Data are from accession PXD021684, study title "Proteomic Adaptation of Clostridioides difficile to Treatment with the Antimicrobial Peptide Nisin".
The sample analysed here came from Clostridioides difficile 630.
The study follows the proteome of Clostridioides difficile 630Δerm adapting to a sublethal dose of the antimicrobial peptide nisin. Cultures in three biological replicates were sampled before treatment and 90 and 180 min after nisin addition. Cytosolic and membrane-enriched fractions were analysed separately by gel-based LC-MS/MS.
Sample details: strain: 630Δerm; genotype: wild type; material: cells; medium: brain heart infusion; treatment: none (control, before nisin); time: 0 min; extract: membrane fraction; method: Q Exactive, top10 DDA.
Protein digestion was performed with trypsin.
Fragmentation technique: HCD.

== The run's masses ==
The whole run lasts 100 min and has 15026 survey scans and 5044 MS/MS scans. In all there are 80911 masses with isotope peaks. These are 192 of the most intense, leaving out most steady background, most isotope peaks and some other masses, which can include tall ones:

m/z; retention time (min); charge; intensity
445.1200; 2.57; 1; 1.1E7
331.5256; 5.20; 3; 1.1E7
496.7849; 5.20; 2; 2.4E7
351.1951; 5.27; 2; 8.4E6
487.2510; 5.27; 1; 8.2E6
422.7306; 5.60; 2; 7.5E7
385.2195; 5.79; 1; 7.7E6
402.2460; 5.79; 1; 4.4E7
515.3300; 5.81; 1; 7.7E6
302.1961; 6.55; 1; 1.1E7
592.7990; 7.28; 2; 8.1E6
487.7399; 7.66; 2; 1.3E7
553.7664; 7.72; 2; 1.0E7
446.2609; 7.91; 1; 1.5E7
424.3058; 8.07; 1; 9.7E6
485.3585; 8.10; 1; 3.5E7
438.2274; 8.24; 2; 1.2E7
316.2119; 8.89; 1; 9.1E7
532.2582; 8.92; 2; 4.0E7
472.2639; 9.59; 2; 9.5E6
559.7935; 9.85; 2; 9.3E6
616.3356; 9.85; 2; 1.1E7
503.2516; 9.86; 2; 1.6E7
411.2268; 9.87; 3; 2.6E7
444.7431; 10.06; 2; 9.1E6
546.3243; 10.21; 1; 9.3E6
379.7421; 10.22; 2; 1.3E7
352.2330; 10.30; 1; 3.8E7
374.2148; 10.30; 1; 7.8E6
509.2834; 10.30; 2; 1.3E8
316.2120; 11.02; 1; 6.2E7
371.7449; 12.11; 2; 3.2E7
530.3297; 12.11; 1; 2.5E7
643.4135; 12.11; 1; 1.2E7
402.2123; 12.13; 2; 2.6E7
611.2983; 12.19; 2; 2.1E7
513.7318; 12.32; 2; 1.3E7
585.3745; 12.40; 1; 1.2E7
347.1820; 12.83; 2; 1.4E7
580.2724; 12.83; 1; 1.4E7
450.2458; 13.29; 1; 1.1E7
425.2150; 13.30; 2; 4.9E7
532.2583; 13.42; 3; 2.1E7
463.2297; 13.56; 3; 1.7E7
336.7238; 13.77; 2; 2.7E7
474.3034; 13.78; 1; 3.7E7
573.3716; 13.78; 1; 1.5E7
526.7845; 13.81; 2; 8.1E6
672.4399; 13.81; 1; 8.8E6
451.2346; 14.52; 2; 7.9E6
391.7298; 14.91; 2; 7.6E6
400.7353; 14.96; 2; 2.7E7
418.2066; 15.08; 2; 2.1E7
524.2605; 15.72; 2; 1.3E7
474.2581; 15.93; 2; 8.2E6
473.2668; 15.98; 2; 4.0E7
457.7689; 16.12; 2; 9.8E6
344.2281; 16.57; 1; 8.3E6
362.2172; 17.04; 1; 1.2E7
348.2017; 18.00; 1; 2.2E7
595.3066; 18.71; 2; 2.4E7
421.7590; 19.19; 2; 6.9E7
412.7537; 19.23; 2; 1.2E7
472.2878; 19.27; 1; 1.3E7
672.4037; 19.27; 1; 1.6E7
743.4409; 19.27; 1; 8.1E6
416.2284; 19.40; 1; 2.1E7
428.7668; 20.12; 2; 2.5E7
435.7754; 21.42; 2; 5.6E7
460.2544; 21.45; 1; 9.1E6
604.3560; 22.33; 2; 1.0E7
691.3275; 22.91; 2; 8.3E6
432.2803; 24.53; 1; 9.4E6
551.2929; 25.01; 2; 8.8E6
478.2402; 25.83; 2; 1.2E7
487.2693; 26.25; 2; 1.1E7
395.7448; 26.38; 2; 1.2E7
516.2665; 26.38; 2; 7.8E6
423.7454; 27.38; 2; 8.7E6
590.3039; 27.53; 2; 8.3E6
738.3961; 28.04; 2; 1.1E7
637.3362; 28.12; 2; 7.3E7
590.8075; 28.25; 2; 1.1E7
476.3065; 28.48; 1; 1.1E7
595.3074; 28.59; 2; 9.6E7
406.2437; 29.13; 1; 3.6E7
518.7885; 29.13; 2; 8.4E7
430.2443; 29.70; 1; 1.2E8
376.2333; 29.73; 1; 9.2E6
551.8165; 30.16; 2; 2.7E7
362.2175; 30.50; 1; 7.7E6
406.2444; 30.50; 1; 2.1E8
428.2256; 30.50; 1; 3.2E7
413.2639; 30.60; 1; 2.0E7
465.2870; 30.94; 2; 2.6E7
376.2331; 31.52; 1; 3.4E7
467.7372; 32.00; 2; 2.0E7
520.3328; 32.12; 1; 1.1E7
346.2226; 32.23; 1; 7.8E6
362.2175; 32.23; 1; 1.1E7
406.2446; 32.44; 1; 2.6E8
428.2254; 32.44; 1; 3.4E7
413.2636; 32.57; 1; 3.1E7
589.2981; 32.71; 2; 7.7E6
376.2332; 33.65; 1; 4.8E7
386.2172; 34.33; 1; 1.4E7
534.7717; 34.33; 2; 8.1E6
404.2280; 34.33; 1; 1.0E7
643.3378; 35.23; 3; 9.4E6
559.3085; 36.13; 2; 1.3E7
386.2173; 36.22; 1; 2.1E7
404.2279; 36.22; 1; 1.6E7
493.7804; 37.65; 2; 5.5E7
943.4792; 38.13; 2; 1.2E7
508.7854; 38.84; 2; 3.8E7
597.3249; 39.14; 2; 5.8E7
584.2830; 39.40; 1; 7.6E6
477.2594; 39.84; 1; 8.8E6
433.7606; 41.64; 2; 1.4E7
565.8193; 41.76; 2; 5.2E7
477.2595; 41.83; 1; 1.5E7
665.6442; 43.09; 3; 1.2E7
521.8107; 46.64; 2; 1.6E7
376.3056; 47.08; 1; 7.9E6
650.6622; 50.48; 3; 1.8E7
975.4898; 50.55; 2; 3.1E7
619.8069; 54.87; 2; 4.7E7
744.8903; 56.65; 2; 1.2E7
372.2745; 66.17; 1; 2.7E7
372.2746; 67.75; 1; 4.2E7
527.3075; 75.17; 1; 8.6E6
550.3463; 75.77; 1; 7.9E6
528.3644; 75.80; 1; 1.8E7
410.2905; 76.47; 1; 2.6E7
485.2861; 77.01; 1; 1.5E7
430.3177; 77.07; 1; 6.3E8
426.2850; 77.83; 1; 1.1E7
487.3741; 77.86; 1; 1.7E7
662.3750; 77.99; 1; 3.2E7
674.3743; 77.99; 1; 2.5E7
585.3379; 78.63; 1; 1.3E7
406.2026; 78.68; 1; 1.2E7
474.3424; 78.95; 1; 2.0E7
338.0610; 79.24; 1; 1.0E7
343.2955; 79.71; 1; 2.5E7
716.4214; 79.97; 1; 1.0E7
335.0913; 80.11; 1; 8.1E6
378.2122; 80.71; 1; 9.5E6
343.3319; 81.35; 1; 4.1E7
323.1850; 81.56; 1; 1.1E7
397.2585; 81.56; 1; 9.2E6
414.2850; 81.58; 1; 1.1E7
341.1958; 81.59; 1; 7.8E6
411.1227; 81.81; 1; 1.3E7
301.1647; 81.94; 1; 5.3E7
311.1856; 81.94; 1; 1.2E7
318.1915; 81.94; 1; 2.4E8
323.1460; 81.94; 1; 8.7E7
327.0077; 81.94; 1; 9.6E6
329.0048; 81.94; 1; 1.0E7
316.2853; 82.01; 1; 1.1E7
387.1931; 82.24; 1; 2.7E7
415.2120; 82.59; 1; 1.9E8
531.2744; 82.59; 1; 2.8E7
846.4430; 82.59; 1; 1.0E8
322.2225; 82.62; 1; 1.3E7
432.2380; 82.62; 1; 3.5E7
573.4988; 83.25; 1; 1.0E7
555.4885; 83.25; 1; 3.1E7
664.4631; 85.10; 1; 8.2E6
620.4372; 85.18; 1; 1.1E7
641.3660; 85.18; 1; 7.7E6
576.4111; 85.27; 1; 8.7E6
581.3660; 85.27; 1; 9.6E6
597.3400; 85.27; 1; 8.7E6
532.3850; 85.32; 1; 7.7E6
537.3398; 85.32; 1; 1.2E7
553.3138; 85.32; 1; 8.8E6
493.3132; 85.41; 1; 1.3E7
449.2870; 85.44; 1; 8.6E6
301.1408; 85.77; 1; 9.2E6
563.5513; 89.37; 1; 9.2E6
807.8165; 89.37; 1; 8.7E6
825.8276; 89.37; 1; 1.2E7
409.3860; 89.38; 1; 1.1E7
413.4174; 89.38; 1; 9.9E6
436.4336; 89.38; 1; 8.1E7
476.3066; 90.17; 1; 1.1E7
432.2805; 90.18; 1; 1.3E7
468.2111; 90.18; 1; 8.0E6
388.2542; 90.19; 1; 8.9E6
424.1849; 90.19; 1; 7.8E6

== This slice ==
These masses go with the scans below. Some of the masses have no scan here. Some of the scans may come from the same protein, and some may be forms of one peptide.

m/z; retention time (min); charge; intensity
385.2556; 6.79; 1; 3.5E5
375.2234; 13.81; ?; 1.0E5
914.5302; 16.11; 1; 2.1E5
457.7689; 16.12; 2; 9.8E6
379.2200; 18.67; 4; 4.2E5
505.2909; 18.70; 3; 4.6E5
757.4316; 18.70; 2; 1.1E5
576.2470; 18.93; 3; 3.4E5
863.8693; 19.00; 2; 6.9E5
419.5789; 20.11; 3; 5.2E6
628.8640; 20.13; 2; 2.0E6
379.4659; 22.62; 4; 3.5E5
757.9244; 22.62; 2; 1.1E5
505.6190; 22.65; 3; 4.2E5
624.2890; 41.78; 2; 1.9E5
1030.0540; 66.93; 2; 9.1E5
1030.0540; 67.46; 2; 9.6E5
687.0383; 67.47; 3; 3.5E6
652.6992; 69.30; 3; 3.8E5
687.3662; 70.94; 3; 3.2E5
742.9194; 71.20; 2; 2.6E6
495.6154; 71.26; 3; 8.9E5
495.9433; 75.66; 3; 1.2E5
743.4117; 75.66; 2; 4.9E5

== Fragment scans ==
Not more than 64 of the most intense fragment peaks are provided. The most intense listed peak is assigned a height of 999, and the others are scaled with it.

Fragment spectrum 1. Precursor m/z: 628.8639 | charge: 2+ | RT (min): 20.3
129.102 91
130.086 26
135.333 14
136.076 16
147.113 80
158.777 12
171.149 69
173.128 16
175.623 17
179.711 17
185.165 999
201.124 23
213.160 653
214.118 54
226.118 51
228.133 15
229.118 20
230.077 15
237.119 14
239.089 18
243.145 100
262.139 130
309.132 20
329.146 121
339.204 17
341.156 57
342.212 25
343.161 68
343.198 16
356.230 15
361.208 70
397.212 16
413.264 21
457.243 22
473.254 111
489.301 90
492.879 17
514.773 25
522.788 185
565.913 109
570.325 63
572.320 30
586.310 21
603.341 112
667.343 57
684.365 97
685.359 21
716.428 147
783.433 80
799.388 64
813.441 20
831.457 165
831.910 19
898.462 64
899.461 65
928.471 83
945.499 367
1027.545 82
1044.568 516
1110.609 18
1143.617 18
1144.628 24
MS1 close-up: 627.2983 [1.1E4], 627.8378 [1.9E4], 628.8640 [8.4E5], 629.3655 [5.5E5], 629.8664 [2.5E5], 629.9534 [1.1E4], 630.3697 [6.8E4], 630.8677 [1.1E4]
Best candidate: LVVNDINKVDK (very strong)
Matched peaks:
129.102 91 y1-H2O
130.086 26 y1-NH3
135.333 14 none
136.076 16 none
147.113 80 y1
158.777 12 none
171.149 69 none
173.128 16 none
175.623 17 none
179.711 17 none
185.165 999 a2
201.124 23 int DI-CO
213.160 653 b2
214.118 54 int VN
226.118 51 none
228.133 15 int IN
229.118 20 int DI
230.077 15 int ND
237.119 14 none
239.089 18 none
243.145 100 int NK
262.139 130 y2
309.132 20 none
329.146 121 int VND
339.204 17 none
341.156 57 none
342.212 25 int NKV
343.161 68 int NDI
343.198 16 y3-H2O
356.230 15 int INK
361.208 70 y3
397.212 16 none
413.264 21 none
457.243 22 int NKVD
473.254 111 y8(2+)
489.301 90 y4
492.879 17 none
514.773 25 none
522.788 185 y9(2+)
565.913 109 none
570.325 63 none
572.320 30 y10(2+)
586.310 21 none
603.341 112 y5
667.343 57 none
684.365 97 none
685.359 21 none
716.428 147 y6
783.433 80 none
799.388 64 none
813.441 20 y7-H2O
831.457 165 y7
831.910 19 none
898.462 64 none
899.461 65 none
928.471 83 y8-NH3
945.499 367 y8
1027.545 82 y9-NH3
1044.568 516 y9
1110.609 18 b10
1143.617 18 none
1144.628 24 none

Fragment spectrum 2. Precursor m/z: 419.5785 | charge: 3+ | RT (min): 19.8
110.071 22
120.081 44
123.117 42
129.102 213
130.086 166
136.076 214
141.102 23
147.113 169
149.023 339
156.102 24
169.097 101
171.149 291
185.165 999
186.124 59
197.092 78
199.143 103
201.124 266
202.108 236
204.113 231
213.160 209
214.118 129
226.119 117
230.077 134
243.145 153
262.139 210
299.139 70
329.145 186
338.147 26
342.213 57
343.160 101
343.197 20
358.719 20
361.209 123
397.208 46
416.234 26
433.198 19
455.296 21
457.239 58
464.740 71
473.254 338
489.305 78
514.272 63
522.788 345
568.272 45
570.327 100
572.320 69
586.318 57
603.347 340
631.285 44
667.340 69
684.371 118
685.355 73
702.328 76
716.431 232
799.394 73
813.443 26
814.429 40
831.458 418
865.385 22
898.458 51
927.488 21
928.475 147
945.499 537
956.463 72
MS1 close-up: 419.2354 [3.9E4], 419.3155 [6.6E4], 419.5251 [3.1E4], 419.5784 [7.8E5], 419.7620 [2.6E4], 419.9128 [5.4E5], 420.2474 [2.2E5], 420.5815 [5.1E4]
The same neutral mass as scan 1, in a different charge state and at about the same time. Shared peaks include that scan's y4, y5, y6, y7, y8, y8(2+), y9(2+) and y10(2+).
Best candidate: LVVNDINKVDK (very strong)
Matched peaks:
110.071 22 none
120.081 44 none
123.117 42 none
129.102 213 y1-H2O
130.086 166 y1-NH3
136.076 214 none
141.102 23 none
147.113 169 y1
149.023 339 none
156.102 24 none
169.097 101 none
171.149 291 int VV-CO
185.165 999 a2
186.124 59 int VN-CO
197.092 78 none
199.143 103 int VV
201.124 266 none
202.108 236 none
204.113 231 none
213.160 209 b2
214.118 129 int VN
226.119 117 none
230.077 134 int ND
243.145 153 int NK
262.139 210 y2
299.139 70 none
329.145 186 int VND
338.147 26 none
342.213 57 int NKV
343.160 101 int NDI
343.197 20 y3-H2O
358.719 20 y6(2+)
361.209 123 y3
397.208 46 none
416.234 26 y7(2+)
433.198 19 none
455.296 21 int INKV
457.239 58 int NKVD
464.740 71 y8-NH3(2+)
473.254 338 y8(2+)
489.305 78 y4
514.272 63 y9-NH3(2+)
522.788 345 y9(2+)
568.272 45 none
570.327 100 none
572.320 69 y10(2+)
586.318 57 y5-NH3
603.347 340 y5
631.285 44 none
667.340 69 none
684.371 118 none
685.355 73 none
702.328 76 none
716.431 232 y6
799.394 73 none
813.443 26 y7-H2O
814.429 40 y7-NH3
831.458 418 y7
865.385 22 none
898.458 51 none
927.488 21 y8-H2O
928.475 147 y8-NH3
945.499 537 y8
956.463 72 none

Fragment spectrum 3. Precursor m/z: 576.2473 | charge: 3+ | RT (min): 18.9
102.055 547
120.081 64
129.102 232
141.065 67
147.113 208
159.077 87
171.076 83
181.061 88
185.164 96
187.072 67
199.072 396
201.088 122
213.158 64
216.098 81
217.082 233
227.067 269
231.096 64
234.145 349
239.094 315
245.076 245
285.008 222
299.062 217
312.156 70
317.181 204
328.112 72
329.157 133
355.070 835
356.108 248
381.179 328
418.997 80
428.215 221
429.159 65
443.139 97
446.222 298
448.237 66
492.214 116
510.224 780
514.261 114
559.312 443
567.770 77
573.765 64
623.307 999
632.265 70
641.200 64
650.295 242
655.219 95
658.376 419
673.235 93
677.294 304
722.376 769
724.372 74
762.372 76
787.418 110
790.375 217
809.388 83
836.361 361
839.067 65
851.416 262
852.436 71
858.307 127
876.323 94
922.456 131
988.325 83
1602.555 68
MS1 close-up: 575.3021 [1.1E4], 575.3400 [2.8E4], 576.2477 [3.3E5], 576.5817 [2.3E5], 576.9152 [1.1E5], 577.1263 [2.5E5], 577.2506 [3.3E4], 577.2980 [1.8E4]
Best candidate: EDESETNAEVIEM[Oxidation]SK (very strong)
Matched peaks:
102.055 547 a1
120.081 64 none
129.102 232 y1-H2O
141.065 67 none
147.113 208 y1
159.077 87 none
171.076 83 none
181.061 88 none
185.164 96 int VI-CO
187.072 67 none
199.072 396 none
201.088 122 int AE
213.158 64 int VI
216.098 81 int TN
217.082 233 a2
227.067 269 b2-H2O
231.096 64 int ET
234.145 349 y2
239.094 315 none
245.076 245 b2
285.008 222 none
299.062 217 none
312.156 70 y5(2+)
317.181 204 y3-CH4SO
328.112 72 none
329.157 133 none
355.070 835 none
356.108 248 b3-H2O
381.179 328 y3
418.997 80 none
428.215 221 none
429.159 65 none
443.139 97 b4-H2O
446.222 298 y4-CH4SO
448.237 66 none
492.214 116 y4-H2O
510.224 780 y4
514.261 114 none
559.312 443 y5-CH4SO
567.770 77 none
573.765 64 none
623.307 999 y5
632.265 70 none
641.200 64 none
650.295 242 none
655.219 95 none
658.376 419 y6-CH4SO
673.235 93 b6-H2O
677.294 304 none
722.376 769 y6
724.372 74 none
762.372 76 none
787.418 110 y7-CH4SO
790.375 217 none
809.388 83 none
836.361 361 none
839.067 65 none
851.416 262 y7
852.436 71 none
858.307 127 b8-H2O
876.323 94 b8
922.456 131 y8
988.325 83 none
1602.555 68 none

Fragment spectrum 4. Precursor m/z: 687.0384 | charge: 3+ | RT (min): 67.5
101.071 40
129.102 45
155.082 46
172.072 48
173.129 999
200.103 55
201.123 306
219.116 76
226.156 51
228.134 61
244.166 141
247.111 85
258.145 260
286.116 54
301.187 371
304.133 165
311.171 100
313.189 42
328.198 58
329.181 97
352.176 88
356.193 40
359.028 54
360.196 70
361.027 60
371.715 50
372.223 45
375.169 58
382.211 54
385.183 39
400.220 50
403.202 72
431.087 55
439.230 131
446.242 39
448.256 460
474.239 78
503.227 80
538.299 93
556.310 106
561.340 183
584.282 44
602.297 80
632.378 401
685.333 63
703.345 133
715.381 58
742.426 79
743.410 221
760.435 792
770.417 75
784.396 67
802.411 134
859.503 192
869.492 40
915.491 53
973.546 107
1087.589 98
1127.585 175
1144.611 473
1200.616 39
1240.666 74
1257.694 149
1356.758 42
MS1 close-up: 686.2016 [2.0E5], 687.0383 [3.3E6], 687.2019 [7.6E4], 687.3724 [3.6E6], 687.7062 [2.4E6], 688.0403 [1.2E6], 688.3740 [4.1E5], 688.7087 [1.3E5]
Best candidate: SLGAAGVM[Oxidation]VIGNNVQAIFGPK (very strong)
Matched peaks:
101.071 40 imm Q
129.102 45 y1-H2O
155.082 46 int GP
172.072 48 int GN
173.129 999 a2
200.103 55 int QA
201.123 306 b2
219.116 76 int VM[Oxidation]-CO
226.156 51 y2-H2O
228.134 61 int VQ
244.166 141 y2
247.111 85 int VM[Oxidation]
258.145 260 b3
286.116 54 int GNN
301.187 371 y3
304.133 165 int GVM[Oxidation]
311.171 100 b4-H2O
313.189 42 int QAI
328.198 58 none
329.181 97 b4
352.176 88 none
356.193 40 none
359.028 54 none
360.196 70 int M[Oxidation]VI
361.027 60 none
371.715 50 none
372.223 45 a5
375.169 58 int AGVM[Oxidation]
382.211 54 b5-H2O
385.183 39 int GNNV
400.220 50 b5
403.202 72 int GVM[Oxidation]V
431.087 55 none
439.230 131 b6-H2O
446.242 39 none
448.256 460 y4
474.239 78 none
503.227 80 none
538.299 93 b7-H2O
556.310 106 b7
561.340 183 y5
584.282 44 none
602.297 80 none
632.378 401 y6
685.333 63 b8-H2O
703.345 133 b8
715.381 58 none
742.426 79 none
743.410 221 y7-NH3
760.435 792 y7
770.417 75 none
784.396 67 b9-H2O
802.411 134 b9
859.503 192 y8
869.492 40 none
915.491 53 b10
973.546 107 y9
1087.589 98 y10
1127.585 175 y11-NH3
1144.611 473 y11
1200.616 39 none
1240.666 74 y12-NH3
1257.694 149 y12
1356.758 42 y13

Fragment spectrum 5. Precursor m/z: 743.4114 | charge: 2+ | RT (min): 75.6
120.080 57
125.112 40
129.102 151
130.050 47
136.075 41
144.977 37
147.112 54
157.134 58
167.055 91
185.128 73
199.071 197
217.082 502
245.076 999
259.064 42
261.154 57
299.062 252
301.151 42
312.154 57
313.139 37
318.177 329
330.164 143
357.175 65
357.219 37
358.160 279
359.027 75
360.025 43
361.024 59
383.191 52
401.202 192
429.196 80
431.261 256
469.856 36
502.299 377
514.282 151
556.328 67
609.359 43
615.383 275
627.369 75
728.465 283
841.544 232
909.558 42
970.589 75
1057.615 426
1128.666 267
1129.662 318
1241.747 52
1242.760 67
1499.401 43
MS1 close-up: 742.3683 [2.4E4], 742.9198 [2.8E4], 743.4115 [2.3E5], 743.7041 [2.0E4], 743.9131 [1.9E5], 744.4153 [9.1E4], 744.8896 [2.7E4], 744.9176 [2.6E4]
Best candidate: N[Deamidated]ELASEILIALGNK (strong)
Matched peaks:
120.080 57 none
125.112 40 none
129.102 151 y1-H2O
130.050 47 none
136.075 41 none
144.977 37 none
147.112 54 y1
157.134 58 int LA-CO
167.055 91 none
185.128 73 int LA
199.071 197 none
217.082 502 a2
245.076 999 b2
259.064 42 none
261.154 57 y2
299.062 252 none
301.151 42 y3-NH3
312.154 57 none
313.139 37 none
318.177 329 y3
330.164 143 a3
357.175 65 none
357.219 37 none
358.160 279 b3
359.027 75 none
360.025 43 none
361.024 59 none
383.191 52 none
401.202 192 a4
429.196 80 b4
431.261 256 y4
469.856 36 none
502.299 377 y5
514.282 151 none
556.328 67 y11-NH3(2+)
609.359 43 none
615.383 275 y6
627.369 75 none
728.465 283 y7
841.544 232 y8
909.558 42 none
970.589 75 y9
1057.615 426 y10
1128.666 267 y11
1129.662 318 y11 13C
1241.747 52 y12
1242.760 67 y12 13C
1499.401 43 none

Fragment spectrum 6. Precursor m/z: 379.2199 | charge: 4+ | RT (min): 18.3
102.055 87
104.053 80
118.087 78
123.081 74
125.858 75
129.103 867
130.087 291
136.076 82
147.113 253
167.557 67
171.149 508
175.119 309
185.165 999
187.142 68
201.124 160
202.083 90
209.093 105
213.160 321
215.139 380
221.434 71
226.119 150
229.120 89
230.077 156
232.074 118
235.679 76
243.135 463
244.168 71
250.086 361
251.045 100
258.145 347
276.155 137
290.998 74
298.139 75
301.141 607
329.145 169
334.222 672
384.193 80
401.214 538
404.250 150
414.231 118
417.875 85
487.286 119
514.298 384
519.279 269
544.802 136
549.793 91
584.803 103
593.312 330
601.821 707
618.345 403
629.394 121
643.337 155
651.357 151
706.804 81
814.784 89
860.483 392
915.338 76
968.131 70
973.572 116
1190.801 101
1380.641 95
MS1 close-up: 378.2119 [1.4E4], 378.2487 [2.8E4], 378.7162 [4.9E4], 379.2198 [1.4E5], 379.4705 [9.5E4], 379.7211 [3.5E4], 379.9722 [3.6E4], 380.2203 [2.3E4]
Against scan 2, this peptide measures about 257.14 Da heavier. The peaks in common include scan 2's b2 and y1. Shifted by that mass, divided by the ion's charge: scan 2's y2 to 519.279 (y4 here), y3 to 618.345 (y5 here), y5 to 860.483 (y7 here), y6 to 973.572 (y8 here), y6(2+) to 487.286 (y8(2+) here).
Best candidate: LVVNDINKVDKEK (very strong)
Matched peaks:
102.055 87 imm E
104.053 80 none
118.087 78 none
123.081 74 none
125.858 75 none
129.103 867 y1-H2O
130.087 291 y1-NH3
136.076 82 none
147.113 253 y1
167.557 67 none
171.149 508 none
175.119 309 none
185.165 999 a2
187.142 68 none
201.124 160 none
202.083 90 none
209.093 105 none
213.160 321 b2
215.139 380 none
221.434 71 none
226.119 150 none
229.120 89 none
230.077 156 none
232.074 118 none
235.679 76 none
243.135 463 none
244.168 71 none
250.086 361 none
251.045 100 none
258.145 347 y2-H2O
276.155 137 y2
290.998 74 none
298.139 75 none
301.141 607 none
329.145 169 int VND
334.222 672 none
384.193 80 none
401.214 538 none
404.250 150 y3
414.231 118 none
417.875 85 none
487.286 119 y8(2+)
514.298 384 none
519.279 269 y4
544.802 136 y9(2+)
549.793 91 none
584.803 103 none
593.312 330 y10-NH3(2+)
601.821 707 y10(2+)
618.345 403 y5
629.394 121 none
643.337 155 none
651.357 151 y11(2+)
706.804 81 none
814.784 89 none
860.483 392 y7
915.338 76 none
968.131 70 none
973.572 116 y8
1190.801 101 none
1380.641 95 none

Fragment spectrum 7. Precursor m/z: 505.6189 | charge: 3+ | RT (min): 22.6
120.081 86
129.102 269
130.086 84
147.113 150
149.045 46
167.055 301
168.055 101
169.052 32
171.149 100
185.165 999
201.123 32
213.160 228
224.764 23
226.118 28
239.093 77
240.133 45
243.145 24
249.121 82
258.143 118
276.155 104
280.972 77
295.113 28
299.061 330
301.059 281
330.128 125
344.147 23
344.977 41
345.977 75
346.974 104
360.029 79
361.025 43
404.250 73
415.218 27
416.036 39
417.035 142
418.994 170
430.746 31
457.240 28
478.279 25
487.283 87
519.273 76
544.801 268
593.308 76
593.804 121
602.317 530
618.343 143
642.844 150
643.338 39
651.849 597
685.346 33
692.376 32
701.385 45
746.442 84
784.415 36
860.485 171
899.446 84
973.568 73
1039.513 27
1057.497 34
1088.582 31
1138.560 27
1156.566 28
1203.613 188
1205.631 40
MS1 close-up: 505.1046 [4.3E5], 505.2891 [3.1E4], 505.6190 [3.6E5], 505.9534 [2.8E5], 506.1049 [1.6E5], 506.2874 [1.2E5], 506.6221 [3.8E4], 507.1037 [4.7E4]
Relative to scan 6, this peptide measures about 0.98 Da heavier. Recurring here: scan 6's y2, y3, y4, y5, y7, y8, y8(2+) and y9(2+). Moved by the same mass, divided by the ion's charge: that scan's y10(2+) to 602.317, y11(2+) to 651.849.
Best candidate: LVVN[Deamidated]DINKVDKEK (very strong)
Matched peaks:
120.081 86 none
129.102 269 y1-H2O
130.086 84 y1-NH3
147.113 150 y1
149.045 46 none
167.055 301 none
168.055 101 none
169.052 32 none
171.149 100 none
185.165 999 a2
201.123 32 none
213.160 228 b2
224.764 23 none
226.118 28 none
239.093 77 none
240.133 45 none
243.145 24 int NK
249.121 82 none
258.143 118 y2-H2O
276.155 104 y2
280.972 77 none
295.113 28 none
299.061 330 none
301.059 281 none
330.128 125 int VN[Deamidated]D
344.147 23 int N[Deamidated]DI
344.977 41 none
345.977 75 none
346.974 104 none
360.029 79 none
361.025 43 none
404.250 73 y3
415.218 27 none
416.036 39 none
417.035 142 none
418.994 170 none
430.746 31 y7(2+)
457.240 28 int NKVD
478.279 25 y8-H2O(2+)
487.283 87 y8(2+)
519.273 76 y4
544.801 268 y9(2+)
593.308 76 y10-H2O(2+)
593.804 121 y10-NH3(2+)
602.317 530 y10(2+)
618.343 143 y5
642.844 150 y11-H2O(2+)
643.338 39 y11-NH3(2+)
651.849 597 y11(2+)
685.346 33 none
692.376 32 y12-H2O(2+)
701.385 45 y12(2+)
746.442 84 y6
784.415 36 none
860.485 171 y7
899.446 84 none
973.568 73 y8
1039.513 27 none
1057.497 34 none
1088.582 31 y9
1138.560 27 none
1156.566 28 none
1203.613 188 y10
1205.631 40 none

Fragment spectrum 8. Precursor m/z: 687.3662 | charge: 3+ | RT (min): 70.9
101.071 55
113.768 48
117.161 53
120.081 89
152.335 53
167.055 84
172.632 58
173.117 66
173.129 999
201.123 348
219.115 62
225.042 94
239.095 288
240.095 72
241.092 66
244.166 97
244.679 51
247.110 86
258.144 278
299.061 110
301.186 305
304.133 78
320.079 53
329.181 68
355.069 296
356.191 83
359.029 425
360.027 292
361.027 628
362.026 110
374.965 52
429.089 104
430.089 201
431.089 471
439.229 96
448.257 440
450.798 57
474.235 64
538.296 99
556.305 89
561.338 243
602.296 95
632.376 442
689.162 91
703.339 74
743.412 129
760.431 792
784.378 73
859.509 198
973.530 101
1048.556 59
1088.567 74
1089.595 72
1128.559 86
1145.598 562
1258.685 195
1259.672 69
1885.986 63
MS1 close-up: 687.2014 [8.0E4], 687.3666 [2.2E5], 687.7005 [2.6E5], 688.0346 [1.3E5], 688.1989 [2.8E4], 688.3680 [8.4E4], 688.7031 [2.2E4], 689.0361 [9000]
Compared with scan 4, the neutral mass is about 0.98 Da heavier. Recurring here: that scan's y2, y3, y4, y5, y6, y7, y8 and y9. Moved by the same mass: that scan's y10 to 1088.567, y11 to 1145.598, y12 to 1258.685.
Best candidate: SLGAAGVM[Oxidation]VIGN[Deamidated]NVQAIFGPK (weak) / SLGAAGVM[Oxidation]VIGNN[Deamidated]VQAIFGPK (weak)
The doubt is over which residue is modified.
Matched peaks (top candidate):
101.071 55 imm Q
113.768 48 none
117.161 53 none
120.081 89 imm F
152.335 53 none
167.055 84 none
172.632 58 none
173.117 66 none
173.129 999 a2
201.123 348 b2
219.115 62 int VM[Oxidation]-CO
225.042 94 none
239.095 288 none
240.095 72 none
241.092 66 none
244.166 97 y2
244.679 51 none
247.110 86 int VM[Oxidation]
258.144 278 b3
299.061 110 none
301.186 305 y3
304.133 78 int GVM[Oxidation]
320.079 53 none
329.181 68 b4
355.069 296 none
356.191 83 none
359.029 425 none
360.027 292 none
361.027 628 none
362.026 110 none
374.965 52 none
429.089 104 none
430.089 201 none
431.089 471 none
439.229 96 b6-H2O
448.257 440 y4
450.798 57 none
474.235 64 none
538.296 99 b7-H2O
556.305 89 b7
561.338 243 y5
602.296 95 none
632.376 442 y6
689.162 91 none
703.339 74 b8
743.412 129 y7-NH3
760.431 792 y7
784.378 73 none
859.509 198 y8
973.530 101 y9
1048.556 59 none
1088.567 74 y10
1089.595 72 none
1128.559 86 y11-NH3
1145.598 562 y11
1258.685 195 y12
1259.672 69 none
1885.986 63 none

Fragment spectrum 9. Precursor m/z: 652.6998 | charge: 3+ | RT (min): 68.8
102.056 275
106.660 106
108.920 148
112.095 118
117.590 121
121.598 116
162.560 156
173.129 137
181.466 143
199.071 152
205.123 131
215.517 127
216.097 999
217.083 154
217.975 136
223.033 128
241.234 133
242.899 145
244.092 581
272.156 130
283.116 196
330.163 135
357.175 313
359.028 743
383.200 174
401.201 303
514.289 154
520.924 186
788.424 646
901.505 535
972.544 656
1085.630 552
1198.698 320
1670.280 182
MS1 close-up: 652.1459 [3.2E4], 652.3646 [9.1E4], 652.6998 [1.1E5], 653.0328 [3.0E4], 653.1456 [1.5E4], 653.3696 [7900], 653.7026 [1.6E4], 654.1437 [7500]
Best candidate: NELASEILIALGNKDNLK as its M+1 isotope (strong)
Matched peaks:
102.056 275 imm E
106.660 106 none
108.920 148 none
112.095 118 none
117.590 121 none
121.598 116 none
162.560 156 none
173.129 137 none
181.466 143 none
199.071 152 int SE-H2O
205.123 131 none
215.517 127 none
216.097 999 a2
217.083 154 int SE
217.975 136 none
223.033 128 none
241.234 133 none
242.899 145 none
244.092 581 b2
272.156 130 none
283.116 196 none
330.163 135 int SEI
357.175 313 b3
359.028 743 none
383.200 174 none
401.201 303 int ELAS
514.289 154 none
520.924 186 none
788.424 646 y7
901.505 535 y8
972.544 656 y9
1085.630 552 y10
1198.698 320 none
1670.280 182 none

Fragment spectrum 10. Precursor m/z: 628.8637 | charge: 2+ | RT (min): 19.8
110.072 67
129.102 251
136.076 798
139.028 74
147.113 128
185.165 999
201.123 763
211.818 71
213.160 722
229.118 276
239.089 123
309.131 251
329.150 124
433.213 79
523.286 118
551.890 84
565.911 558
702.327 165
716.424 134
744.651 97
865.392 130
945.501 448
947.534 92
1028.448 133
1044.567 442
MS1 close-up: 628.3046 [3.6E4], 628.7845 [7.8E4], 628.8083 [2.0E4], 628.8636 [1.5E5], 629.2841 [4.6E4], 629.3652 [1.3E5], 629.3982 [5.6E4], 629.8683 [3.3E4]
The same precursor as scan 1. Recurring here: scan 1's b2, y1, y6, y8 and y9.
Best candidate: LVVNDINKVDK (strong)
Matched peaks:
110.072 67 none
129.102 251 y1-H2O
136.076 798 none
139.028 74 none
147.113 128 y1
185.165 999 a2
201.123 763 int DI-CO
211.818 71 none
213.160 722 b2
229.118 276 int DI
239.089 123 none
309.131 251 none
329.150 124 none
433.213 79 none
523.286 118 b5-H2O
551.890 84 none
565.911 558 none
702.327 165 none
716.424 134 y6
744.651 97 none
865.392 130 none
945.501 448 y8
947.534 92 none
1028.448 133 none
1044.567 442 y9

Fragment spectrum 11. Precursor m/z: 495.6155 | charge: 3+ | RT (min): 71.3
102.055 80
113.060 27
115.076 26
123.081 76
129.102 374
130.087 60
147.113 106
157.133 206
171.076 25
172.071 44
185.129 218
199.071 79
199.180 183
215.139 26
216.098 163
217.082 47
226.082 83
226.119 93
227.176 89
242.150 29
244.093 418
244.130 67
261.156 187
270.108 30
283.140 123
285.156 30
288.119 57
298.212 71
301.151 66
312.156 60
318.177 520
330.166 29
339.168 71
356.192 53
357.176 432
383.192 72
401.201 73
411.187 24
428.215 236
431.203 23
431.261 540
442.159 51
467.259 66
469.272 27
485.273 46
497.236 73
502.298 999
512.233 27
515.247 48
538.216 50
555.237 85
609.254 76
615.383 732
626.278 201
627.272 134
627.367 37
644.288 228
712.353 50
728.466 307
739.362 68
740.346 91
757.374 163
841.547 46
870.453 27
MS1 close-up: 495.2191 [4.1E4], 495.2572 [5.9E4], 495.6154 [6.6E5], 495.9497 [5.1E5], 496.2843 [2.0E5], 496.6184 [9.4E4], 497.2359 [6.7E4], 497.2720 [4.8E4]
Against scan 5, this peptide measures about 0.98 Da lighter. Shared peaks include that scan's y1, y2, y3, y4, y5, y6, y7 and y8. Moved by the same mass: scan 5's b2 to 244.093, b3 to 357.176, b4 to 428.215.
Best candidate: NELASEILIALGNK (very strong)
Matched peaks:
102.055 80 imm E
113.060 27 none
115.076 26 none
123.081 76 none
129.102 374 y1-H2O
130.087 60 y1-NH3
147.113 106 y1
157.133 206 int LA-CO
171.076 25 none
172.071 44 int GN
185.129 218 int LA
199.071 79 int SE-H2O
199.180 183 int IL-CO
215.139 26 none
216.098 163 a2
217.082 47 int SE
226.082 83 b2-H2O
226.119 93 none
227.176 89 int IL
242.150 29 int ALG
244.093 418 b2
244.130 67 y2-NH3
261.156 187 y2
270.108 30 int ASE-H2O
283.140 123 none
285.156 30 int LGN
288.119 57 int ASE
298.212 71 int LIA
301.151 66 y3-NH3
312.156 60 int SEI-H2O
318.177 520 y3
330.166 29 int SEI
339.168 71 b3-H2O
356.192 53 int ALGN
357.176 432 b3
383.192 72 none
401.201 73 int ELAS
411.187 24 b4-NH3
428.215 236 b4
431.203 23 none
431.261 540 y4
442.159 51 none
467.259 66 none
469.272 27 none
485.273 46 y5-NH3
497.236 73 b5-H2O
502.298 999 y5
512.233 27 none
515.247 48 b5
538.216 50 none
555.237 85 none
609.254 76 none
615.383 732 y6
626.278 201 b6-H2O
627.272 134 none
627.367 37 none
644.288 228 b6
712.353 50 none
728.466 307 y7
739.362 68 b7-H2O
740.346 91 b7-NH3
757.374 163 b7
841.547 46 y8
870.453 27 b8

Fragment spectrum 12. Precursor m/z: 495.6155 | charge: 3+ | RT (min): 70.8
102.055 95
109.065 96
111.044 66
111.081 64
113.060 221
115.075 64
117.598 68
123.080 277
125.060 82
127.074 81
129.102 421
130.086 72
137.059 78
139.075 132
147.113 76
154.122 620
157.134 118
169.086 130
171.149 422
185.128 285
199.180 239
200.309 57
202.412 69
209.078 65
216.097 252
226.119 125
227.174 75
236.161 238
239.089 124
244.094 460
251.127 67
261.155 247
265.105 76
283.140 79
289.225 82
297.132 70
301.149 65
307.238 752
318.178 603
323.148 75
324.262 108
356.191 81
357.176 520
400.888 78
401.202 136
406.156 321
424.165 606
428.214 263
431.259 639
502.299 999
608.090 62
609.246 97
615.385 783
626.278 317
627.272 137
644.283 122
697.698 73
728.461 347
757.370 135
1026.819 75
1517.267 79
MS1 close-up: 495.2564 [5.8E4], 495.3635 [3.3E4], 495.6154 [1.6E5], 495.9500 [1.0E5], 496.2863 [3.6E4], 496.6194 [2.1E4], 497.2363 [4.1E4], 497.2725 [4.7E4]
The same precursor as scan 11. Recurring here: scan 11's b7, y1, y2, y3, y4, y5, y6 and y7.
Best candidate: NELASEILIALGNK (very strong)
Matched peaks:
102.055 95 imm E
109.065 96 none
111.044 66 none
111.081 64 none
113.060 221 none
115.075 64 none
117.598 68 none
123.080 277 none
125.060 82 none
127.074 81 none
129.102 421 y1-H2O
130.086 72 y1-NH3
137.059 78 none
139.075 132 none
147.113 76 y1
154.122 620 none
157.134 118 int LA-CO
169.086 130 none
171.149 422 none
185.128 285 int LA
199.180 239 int IL-CO
200.309 57 none
202.412 69 none
209.078 65 none
216.097 252 a2
226.119 125 none
227.174 75 int IL
236.161 238 none
239.089 124 none
244.094 460 b2
251.127 67 none
261.155 247 y2
265.105 76 none
283.140 79 none
289.225 82 none
297.132 70 none
301.149 65 y3-NH3
307.238 752 none
318.178 603 y3
323.148 75 none
324.262 108 none
356.191 81 int ALGN
357.176 520 b3
400.888 78 none
401.202 136 int ELAS
406.156 321 none
424.165 606 none
428.214 263 b4
431.259 639 y4
502.299 999 y5
608.090 62 none
609.246 97 none
615.385 783 y6
626.278 317 b6-H2O
627.272 137 b6-NH3
644.283 122 b6
697.698 73 none
728.461 347 y7
757.370 135 b7
1026.819 75 none
1517.267 79 none

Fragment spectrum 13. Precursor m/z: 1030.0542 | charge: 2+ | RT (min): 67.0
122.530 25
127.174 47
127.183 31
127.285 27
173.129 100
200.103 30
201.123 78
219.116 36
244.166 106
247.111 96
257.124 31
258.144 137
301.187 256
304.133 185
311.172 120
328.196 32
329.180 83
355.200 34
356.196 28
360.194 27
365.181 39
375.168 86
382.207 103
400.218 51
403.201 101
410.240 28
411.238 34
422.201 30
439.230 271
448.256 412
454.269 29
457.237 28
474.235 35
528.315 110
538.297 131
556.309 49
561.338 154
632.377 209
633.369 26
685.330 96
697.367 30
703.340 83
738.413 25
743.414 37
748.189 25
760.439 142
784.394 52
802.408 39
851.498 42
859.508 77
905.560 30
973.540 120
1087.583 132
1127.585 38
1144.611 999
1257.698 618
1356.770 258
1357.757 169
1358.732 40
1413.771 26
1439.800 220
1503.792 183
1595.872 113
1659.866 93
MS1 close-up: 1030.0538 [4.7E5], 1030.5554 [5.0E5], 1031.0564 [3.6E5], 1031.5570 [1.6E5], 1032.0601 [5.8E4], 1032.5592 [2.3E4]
Same neutral mass as scan 4, in a different charge state and at about the same time. The peaks in common include that scan's y6, y7, y8, y9, y10, y11, y12 and y13.
Best candidate: SLGAAGVM[Oxidation]VIGNNVQAIFGPK (very strong)
Matched peaks:
122.530 25 none
127.174 47 none
127.183 31 none
127.285 27 none
173.129 100 a2
200.103 30 int QA
201.123 78 b2
219.116 36 int VM[Oxidation]-CO
244.166 106 y2
247.111 96 int VM[Oxidation]
257.124 31 int GAAG
258.144 137 b3
301.187 256 y3
304.133 185 int GVM[Oxidation]
311.172 120 b4-H2O
328.196 32 none
329.180 83 b4
355.200 34 none
356.196 28 none
360.194 27 int M[Oxidation]VI
365.181 39 none
375.168 86 int AGVM[Oxidation]
382.207 103 b5-H2O
400.218 51 b5
403.201 101 int GVM[Oxidation]V
410.240 28 none
411.238 34 none
422.201 30 none
439.230 271 b6-H2O
448.256 412 y4
454.269 29 none
457.237 28 b6
474.235 35 none
528.315 110 a7
538.297 131 b7-H2O
556.309 49 b7
561.338 154 y5
632.377 209 y6
633.369 26 none
685.330 96 b8-H2O
697.367 30 none
703.340 83 b8
738.413 25 b9-CH4SO
743.414 37 y7-NH3
748.189 25 none
760.439 142 y7
784.394 52 b9-H2O
802.408 39 b9
851.498 42 b10-CH4SO
859.508 77 y8
905.560 30 none
973.540 120 y9
1087.583 132 y10
1127.585 38 y11-NH3
1144.611 999 y11
1257.698 618 y12
1356.770 258 y13
1357.757 169 none
1358.732 40 none
1413.771 26 none
1439.800 220 y14-CH4SO
1503.792 183 y14
1595.872 113 none
1659.866 93 y16

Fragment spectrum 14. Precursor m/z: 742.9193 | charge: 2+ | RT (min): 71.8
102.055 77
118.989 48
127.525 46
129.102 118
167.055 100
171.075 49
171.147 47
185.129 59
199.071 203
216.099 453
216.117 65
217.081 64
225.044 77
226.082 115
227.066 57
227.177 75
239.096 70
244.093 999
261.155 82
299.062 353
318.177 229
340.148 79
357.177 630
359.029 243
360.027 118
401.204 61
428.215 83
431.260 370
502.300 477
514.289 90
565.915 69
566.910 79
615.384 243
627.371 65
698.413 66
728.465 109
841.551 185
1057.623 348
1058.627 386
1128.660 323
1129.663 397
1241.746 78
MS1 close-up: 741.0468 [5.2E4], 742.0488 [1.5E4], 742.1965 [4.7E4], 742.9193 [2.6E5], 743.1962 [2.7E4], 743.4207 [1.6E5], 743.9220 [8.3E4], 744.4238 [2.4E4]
The same neutral mass as scan 11, in a different charge state and at about the same time. The peaks in common include that scan's b4, y2, y3, y4, y5, y6, y7 and y8.
Best candidate: NELASEILIALGNK (very strong)
Matched peaks:
102.055 77 imm E
118.989 48 none
127.525 46 none
129.102 118 y1-H2O
167.055 100 none
171.075 49 none
171.147 47 none
185.129 59 int LA
199.071 203 int SE-H2O
216.099 453 a2
216.117 65 none
217.081 64 int SE
225.044 77 none
226.082 115 b2-H2O
227.066 57 b2-NH3
227.177 75 int IL
239.096 70 none
244.093 999 b2
261.155 82 y2
299.062 353 none
318.177 229 y3
340.148 79 b3-NH3
357.177 630 b3
359.029 243 none
360.027 118 none
401.204 61 int ELAS
428.215 83 b4
431.260 370 y4
502.300 477 y5
514.289 90 none
565.915 69 none
566.910 79 none
615.384 243 y6
627.371 65 none
698.413 66 none
728.465 109 y7
841.551 185 y8
1057.623 348 y10
1058.627 386 y10 13C
1128.660 323 y11
1129.663 397 y11 13C
1241.746 78 y12

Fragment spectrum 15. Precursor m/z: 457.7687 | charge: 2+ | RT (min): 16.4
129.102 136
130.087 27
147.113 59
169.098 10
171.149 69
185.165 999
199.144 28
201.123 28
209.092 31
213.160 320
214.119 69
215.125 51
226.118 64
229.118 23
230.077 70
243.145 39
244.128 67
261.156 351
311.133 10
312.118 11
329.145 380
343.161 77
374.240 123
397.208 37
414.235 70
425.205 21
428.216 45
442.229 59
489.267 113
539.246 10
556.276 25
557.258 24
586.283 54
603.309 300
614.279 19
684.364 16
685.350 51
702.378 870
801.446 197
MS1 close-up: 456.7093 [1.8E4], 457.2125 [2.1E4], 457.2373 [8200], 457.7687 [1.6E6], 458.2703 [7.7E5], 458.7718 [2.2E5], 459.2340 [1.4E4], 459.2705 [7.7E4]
Against scan 10, the neutral mass is about 342.19 Da lighter. Shared peaks include scan 10's b2 and y1. Moved by the same mass: that scan's y6 to 374.240 (y3 here), y8 to 603.309 (y5 here), y9 to 702.378 (y6 here).
Best candidate: LVVNDINK (very strong)
Matched peaks:
129.102 136 y1-H2O
130.087 27 y1-NH3
147.113 59 y1
169.098 10 none
171.149 69 int VV-CO
185.165 999 a2
199.144 28 int VV
201.123 28 int DI-CO
209.092 31 none
213.160 320 b2
214.119 69 int VN
215.125 51 none
226.118 64 none
229.118 23 int DI
230.077 70 int ND
243.145 39 y2-H2O
244.128 67 y2-NH3
261.156 351 y2
311.133 10 none
312.118 11 none
329.145 380 int VND
343.161 77 int NDI
374.240 123 y3
397.208 37 none
414.235 70 none
425.205 21 none
428.216 45 int VVND
442.229 59 int VNDI
489.267 113 y4
539.246 10 none
556.276 25 none
557.258 24 none
586.283 54 y5-NH3
603.309 300 y5
614.279 19 none
684.364 16 y6-H2O
685.350 51 y6-NH3
702.378 870 y6
801.446 197 y7

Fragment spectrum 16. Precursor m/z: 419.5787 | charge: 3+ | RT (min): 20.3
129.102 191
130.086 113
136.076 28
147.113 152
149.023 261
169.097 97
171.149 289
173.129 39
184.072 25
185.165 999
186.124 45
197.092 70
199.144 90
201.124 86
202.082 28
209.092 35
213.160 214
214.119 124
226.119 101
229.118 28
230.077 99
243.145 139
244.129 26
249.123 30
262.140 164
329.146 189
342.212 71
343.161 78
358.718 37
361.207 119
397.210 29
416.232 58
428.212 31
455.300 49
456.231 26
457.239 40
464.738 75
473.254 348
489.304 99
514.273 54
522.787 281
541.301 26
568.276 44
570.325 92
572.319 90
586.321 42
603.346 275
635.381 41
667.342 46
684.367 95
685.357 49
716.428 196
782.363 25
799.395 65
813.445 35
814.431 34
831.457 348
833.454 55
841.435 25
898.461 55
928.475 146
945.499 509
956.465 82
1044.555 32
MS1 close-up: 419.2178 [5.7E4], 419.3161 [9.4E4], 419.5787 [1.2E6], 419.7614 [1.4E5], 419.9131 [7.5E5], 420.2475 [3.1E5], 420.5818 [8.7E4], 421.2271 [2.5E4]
The same precursor as scan 2. Shared peaks include scan 2's y6, y6(2+), y7, y7(2+), y8, y8(2+), y9(2+) and y10(2+).
Best candidate: LVVNDINKVDK (very strong)
Matched peaks:
129.102 191 y1-H2O
130.086 113 y1-NH3
136.076 28 none
147.113 152 y1
149.023 261 none
169.097 97 none
171.149 289 int VV-CO
173.129 39 none
184.072 25 none
185.165 999 a2
186.124 45 int VN-CO
197.092 70 none
199.144 90 int VV
201.124 86 int DI-CO
202.082 28 int ND-CO
209.092 35 none
213.160 214 b2
214.119 124 int VN
226.119 101 none
229.118 28 int DI
230.077 99 int ND
243.145 139 int NK
244.129 26 y2-H2O
249.123 30 none
262.140 164 y2
329.146 189 int VND
342.212 71 int NKV
343.161 78 int NDI
358.718 37 y6(2+)
361.207 119 y3
397.210 29 none
416.232 58 y7(2+)
428.212 31 int VVND
455.300 49 int INKV
456.231 26 none
457.239 40 int NKVD
464.738 75 y8-NH3(2+)
473.254 348 y8(2+)
489.304 99 y4
514.273 54 y9-NH3(2+)
522.787 281 y9(2+)
541.301 26 b5
568.276 44 none
570.325 92 none
572.319 90 y10(2+)
586.321 42 y5-NH3
603.346 275 y5
635.381 41 none
667.342 46 none
684.367 95 none
685.357 49 none
716.428 196 y6
782.363 25 none
799.395 65 none
813.445 35 y7-H2O
814.431 34 y7-NH3
831.457 348 y7
833.454 55 none
841.435 25 none
898.461 55 none
928.475 146 y8-NH3
945.499 509 y8
956.465 82 none
1044.555 32 none

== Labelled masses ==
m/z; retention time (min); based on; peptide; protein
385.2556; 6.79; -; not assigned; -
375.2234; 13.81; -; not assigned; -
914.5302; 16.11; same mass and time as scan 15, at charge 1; LVVNDINK; ptsG-BC
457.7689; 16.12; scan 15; LVVNDINK; ptsG-BC
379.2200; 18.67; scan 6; LVVNDINKVDKEK; ptsG-BC
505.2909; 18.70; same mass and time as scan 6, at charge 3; LVVNDINKVDKEK; ptsG-BC
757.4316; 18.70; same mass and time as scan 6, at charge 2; LVVNDINKVDKEK; ptsG-BC
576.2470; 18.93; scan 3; EDESETNAEVIEM[Oxidation]SK; ptsG-BC
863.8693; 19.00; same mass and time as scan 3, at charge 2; EDESETNAEVIEM[Oxidation]SK; ptsG-BC
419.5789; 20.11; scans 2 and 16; LVVNDINKVDK; ptsG-BC
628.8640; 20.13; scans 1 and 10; LVVNDINKVDK; ptsG-BC
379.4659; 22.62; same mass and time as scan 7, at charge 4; LVVN[Deamidated]DINKVDKEK; ptsG-BC
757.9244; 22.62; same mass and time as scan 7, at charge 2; LVVN[Deamidated]DINKVDKEK; ptsG-BC
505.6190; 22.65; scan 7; LVVN[Deamidated]DINKVDKEK; ptsG-BC
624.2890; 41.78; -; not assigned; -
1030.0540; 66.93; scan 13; SLGAAGVM[Oxidation]VIGNNVQAIFGPK; ptsG-BC
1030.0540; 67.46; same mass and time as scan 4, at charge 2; SLGAAGVM[Oxidation]VIGNNVQAIFGPK; ptsG-BC
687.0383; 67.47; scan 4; SLGAAGVM[Oxidation]VIGNNVQAIFGPK; ptsG-BC
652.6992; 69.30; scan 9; NELASEILIALGNKDNLK as its M+1 isotope; ptsG-BC
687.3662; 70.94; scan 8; SLGAAGVM[Oxidation]VIGN[Deamidated]NVQAIFGPK (site uncertain); ptsG-BC
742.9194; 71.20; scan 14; NELASEILIALGNK; ptsG-BC
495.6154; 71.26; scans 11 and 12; NELASEILIALGNK; ptsG-BC
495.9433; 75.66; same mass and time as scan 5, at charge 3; N[Deamidated]ELASEILIALGNK; ptsG-BC
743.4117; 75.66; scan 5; N[Deamidated]ELASEILIALGNK; ptsG-BC

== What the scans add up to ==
- Scans 1, 2, 3, 4, 5, 6, 7, 8, 9, 10, 11, 12, 13, 14, 15 and 16: 7 peptides of PTS system, glucose-specific IIBC component (ptsG-BC, Q183A0). These scans cover residues 410-442, 453-465 and 468-488 of its 523 residues.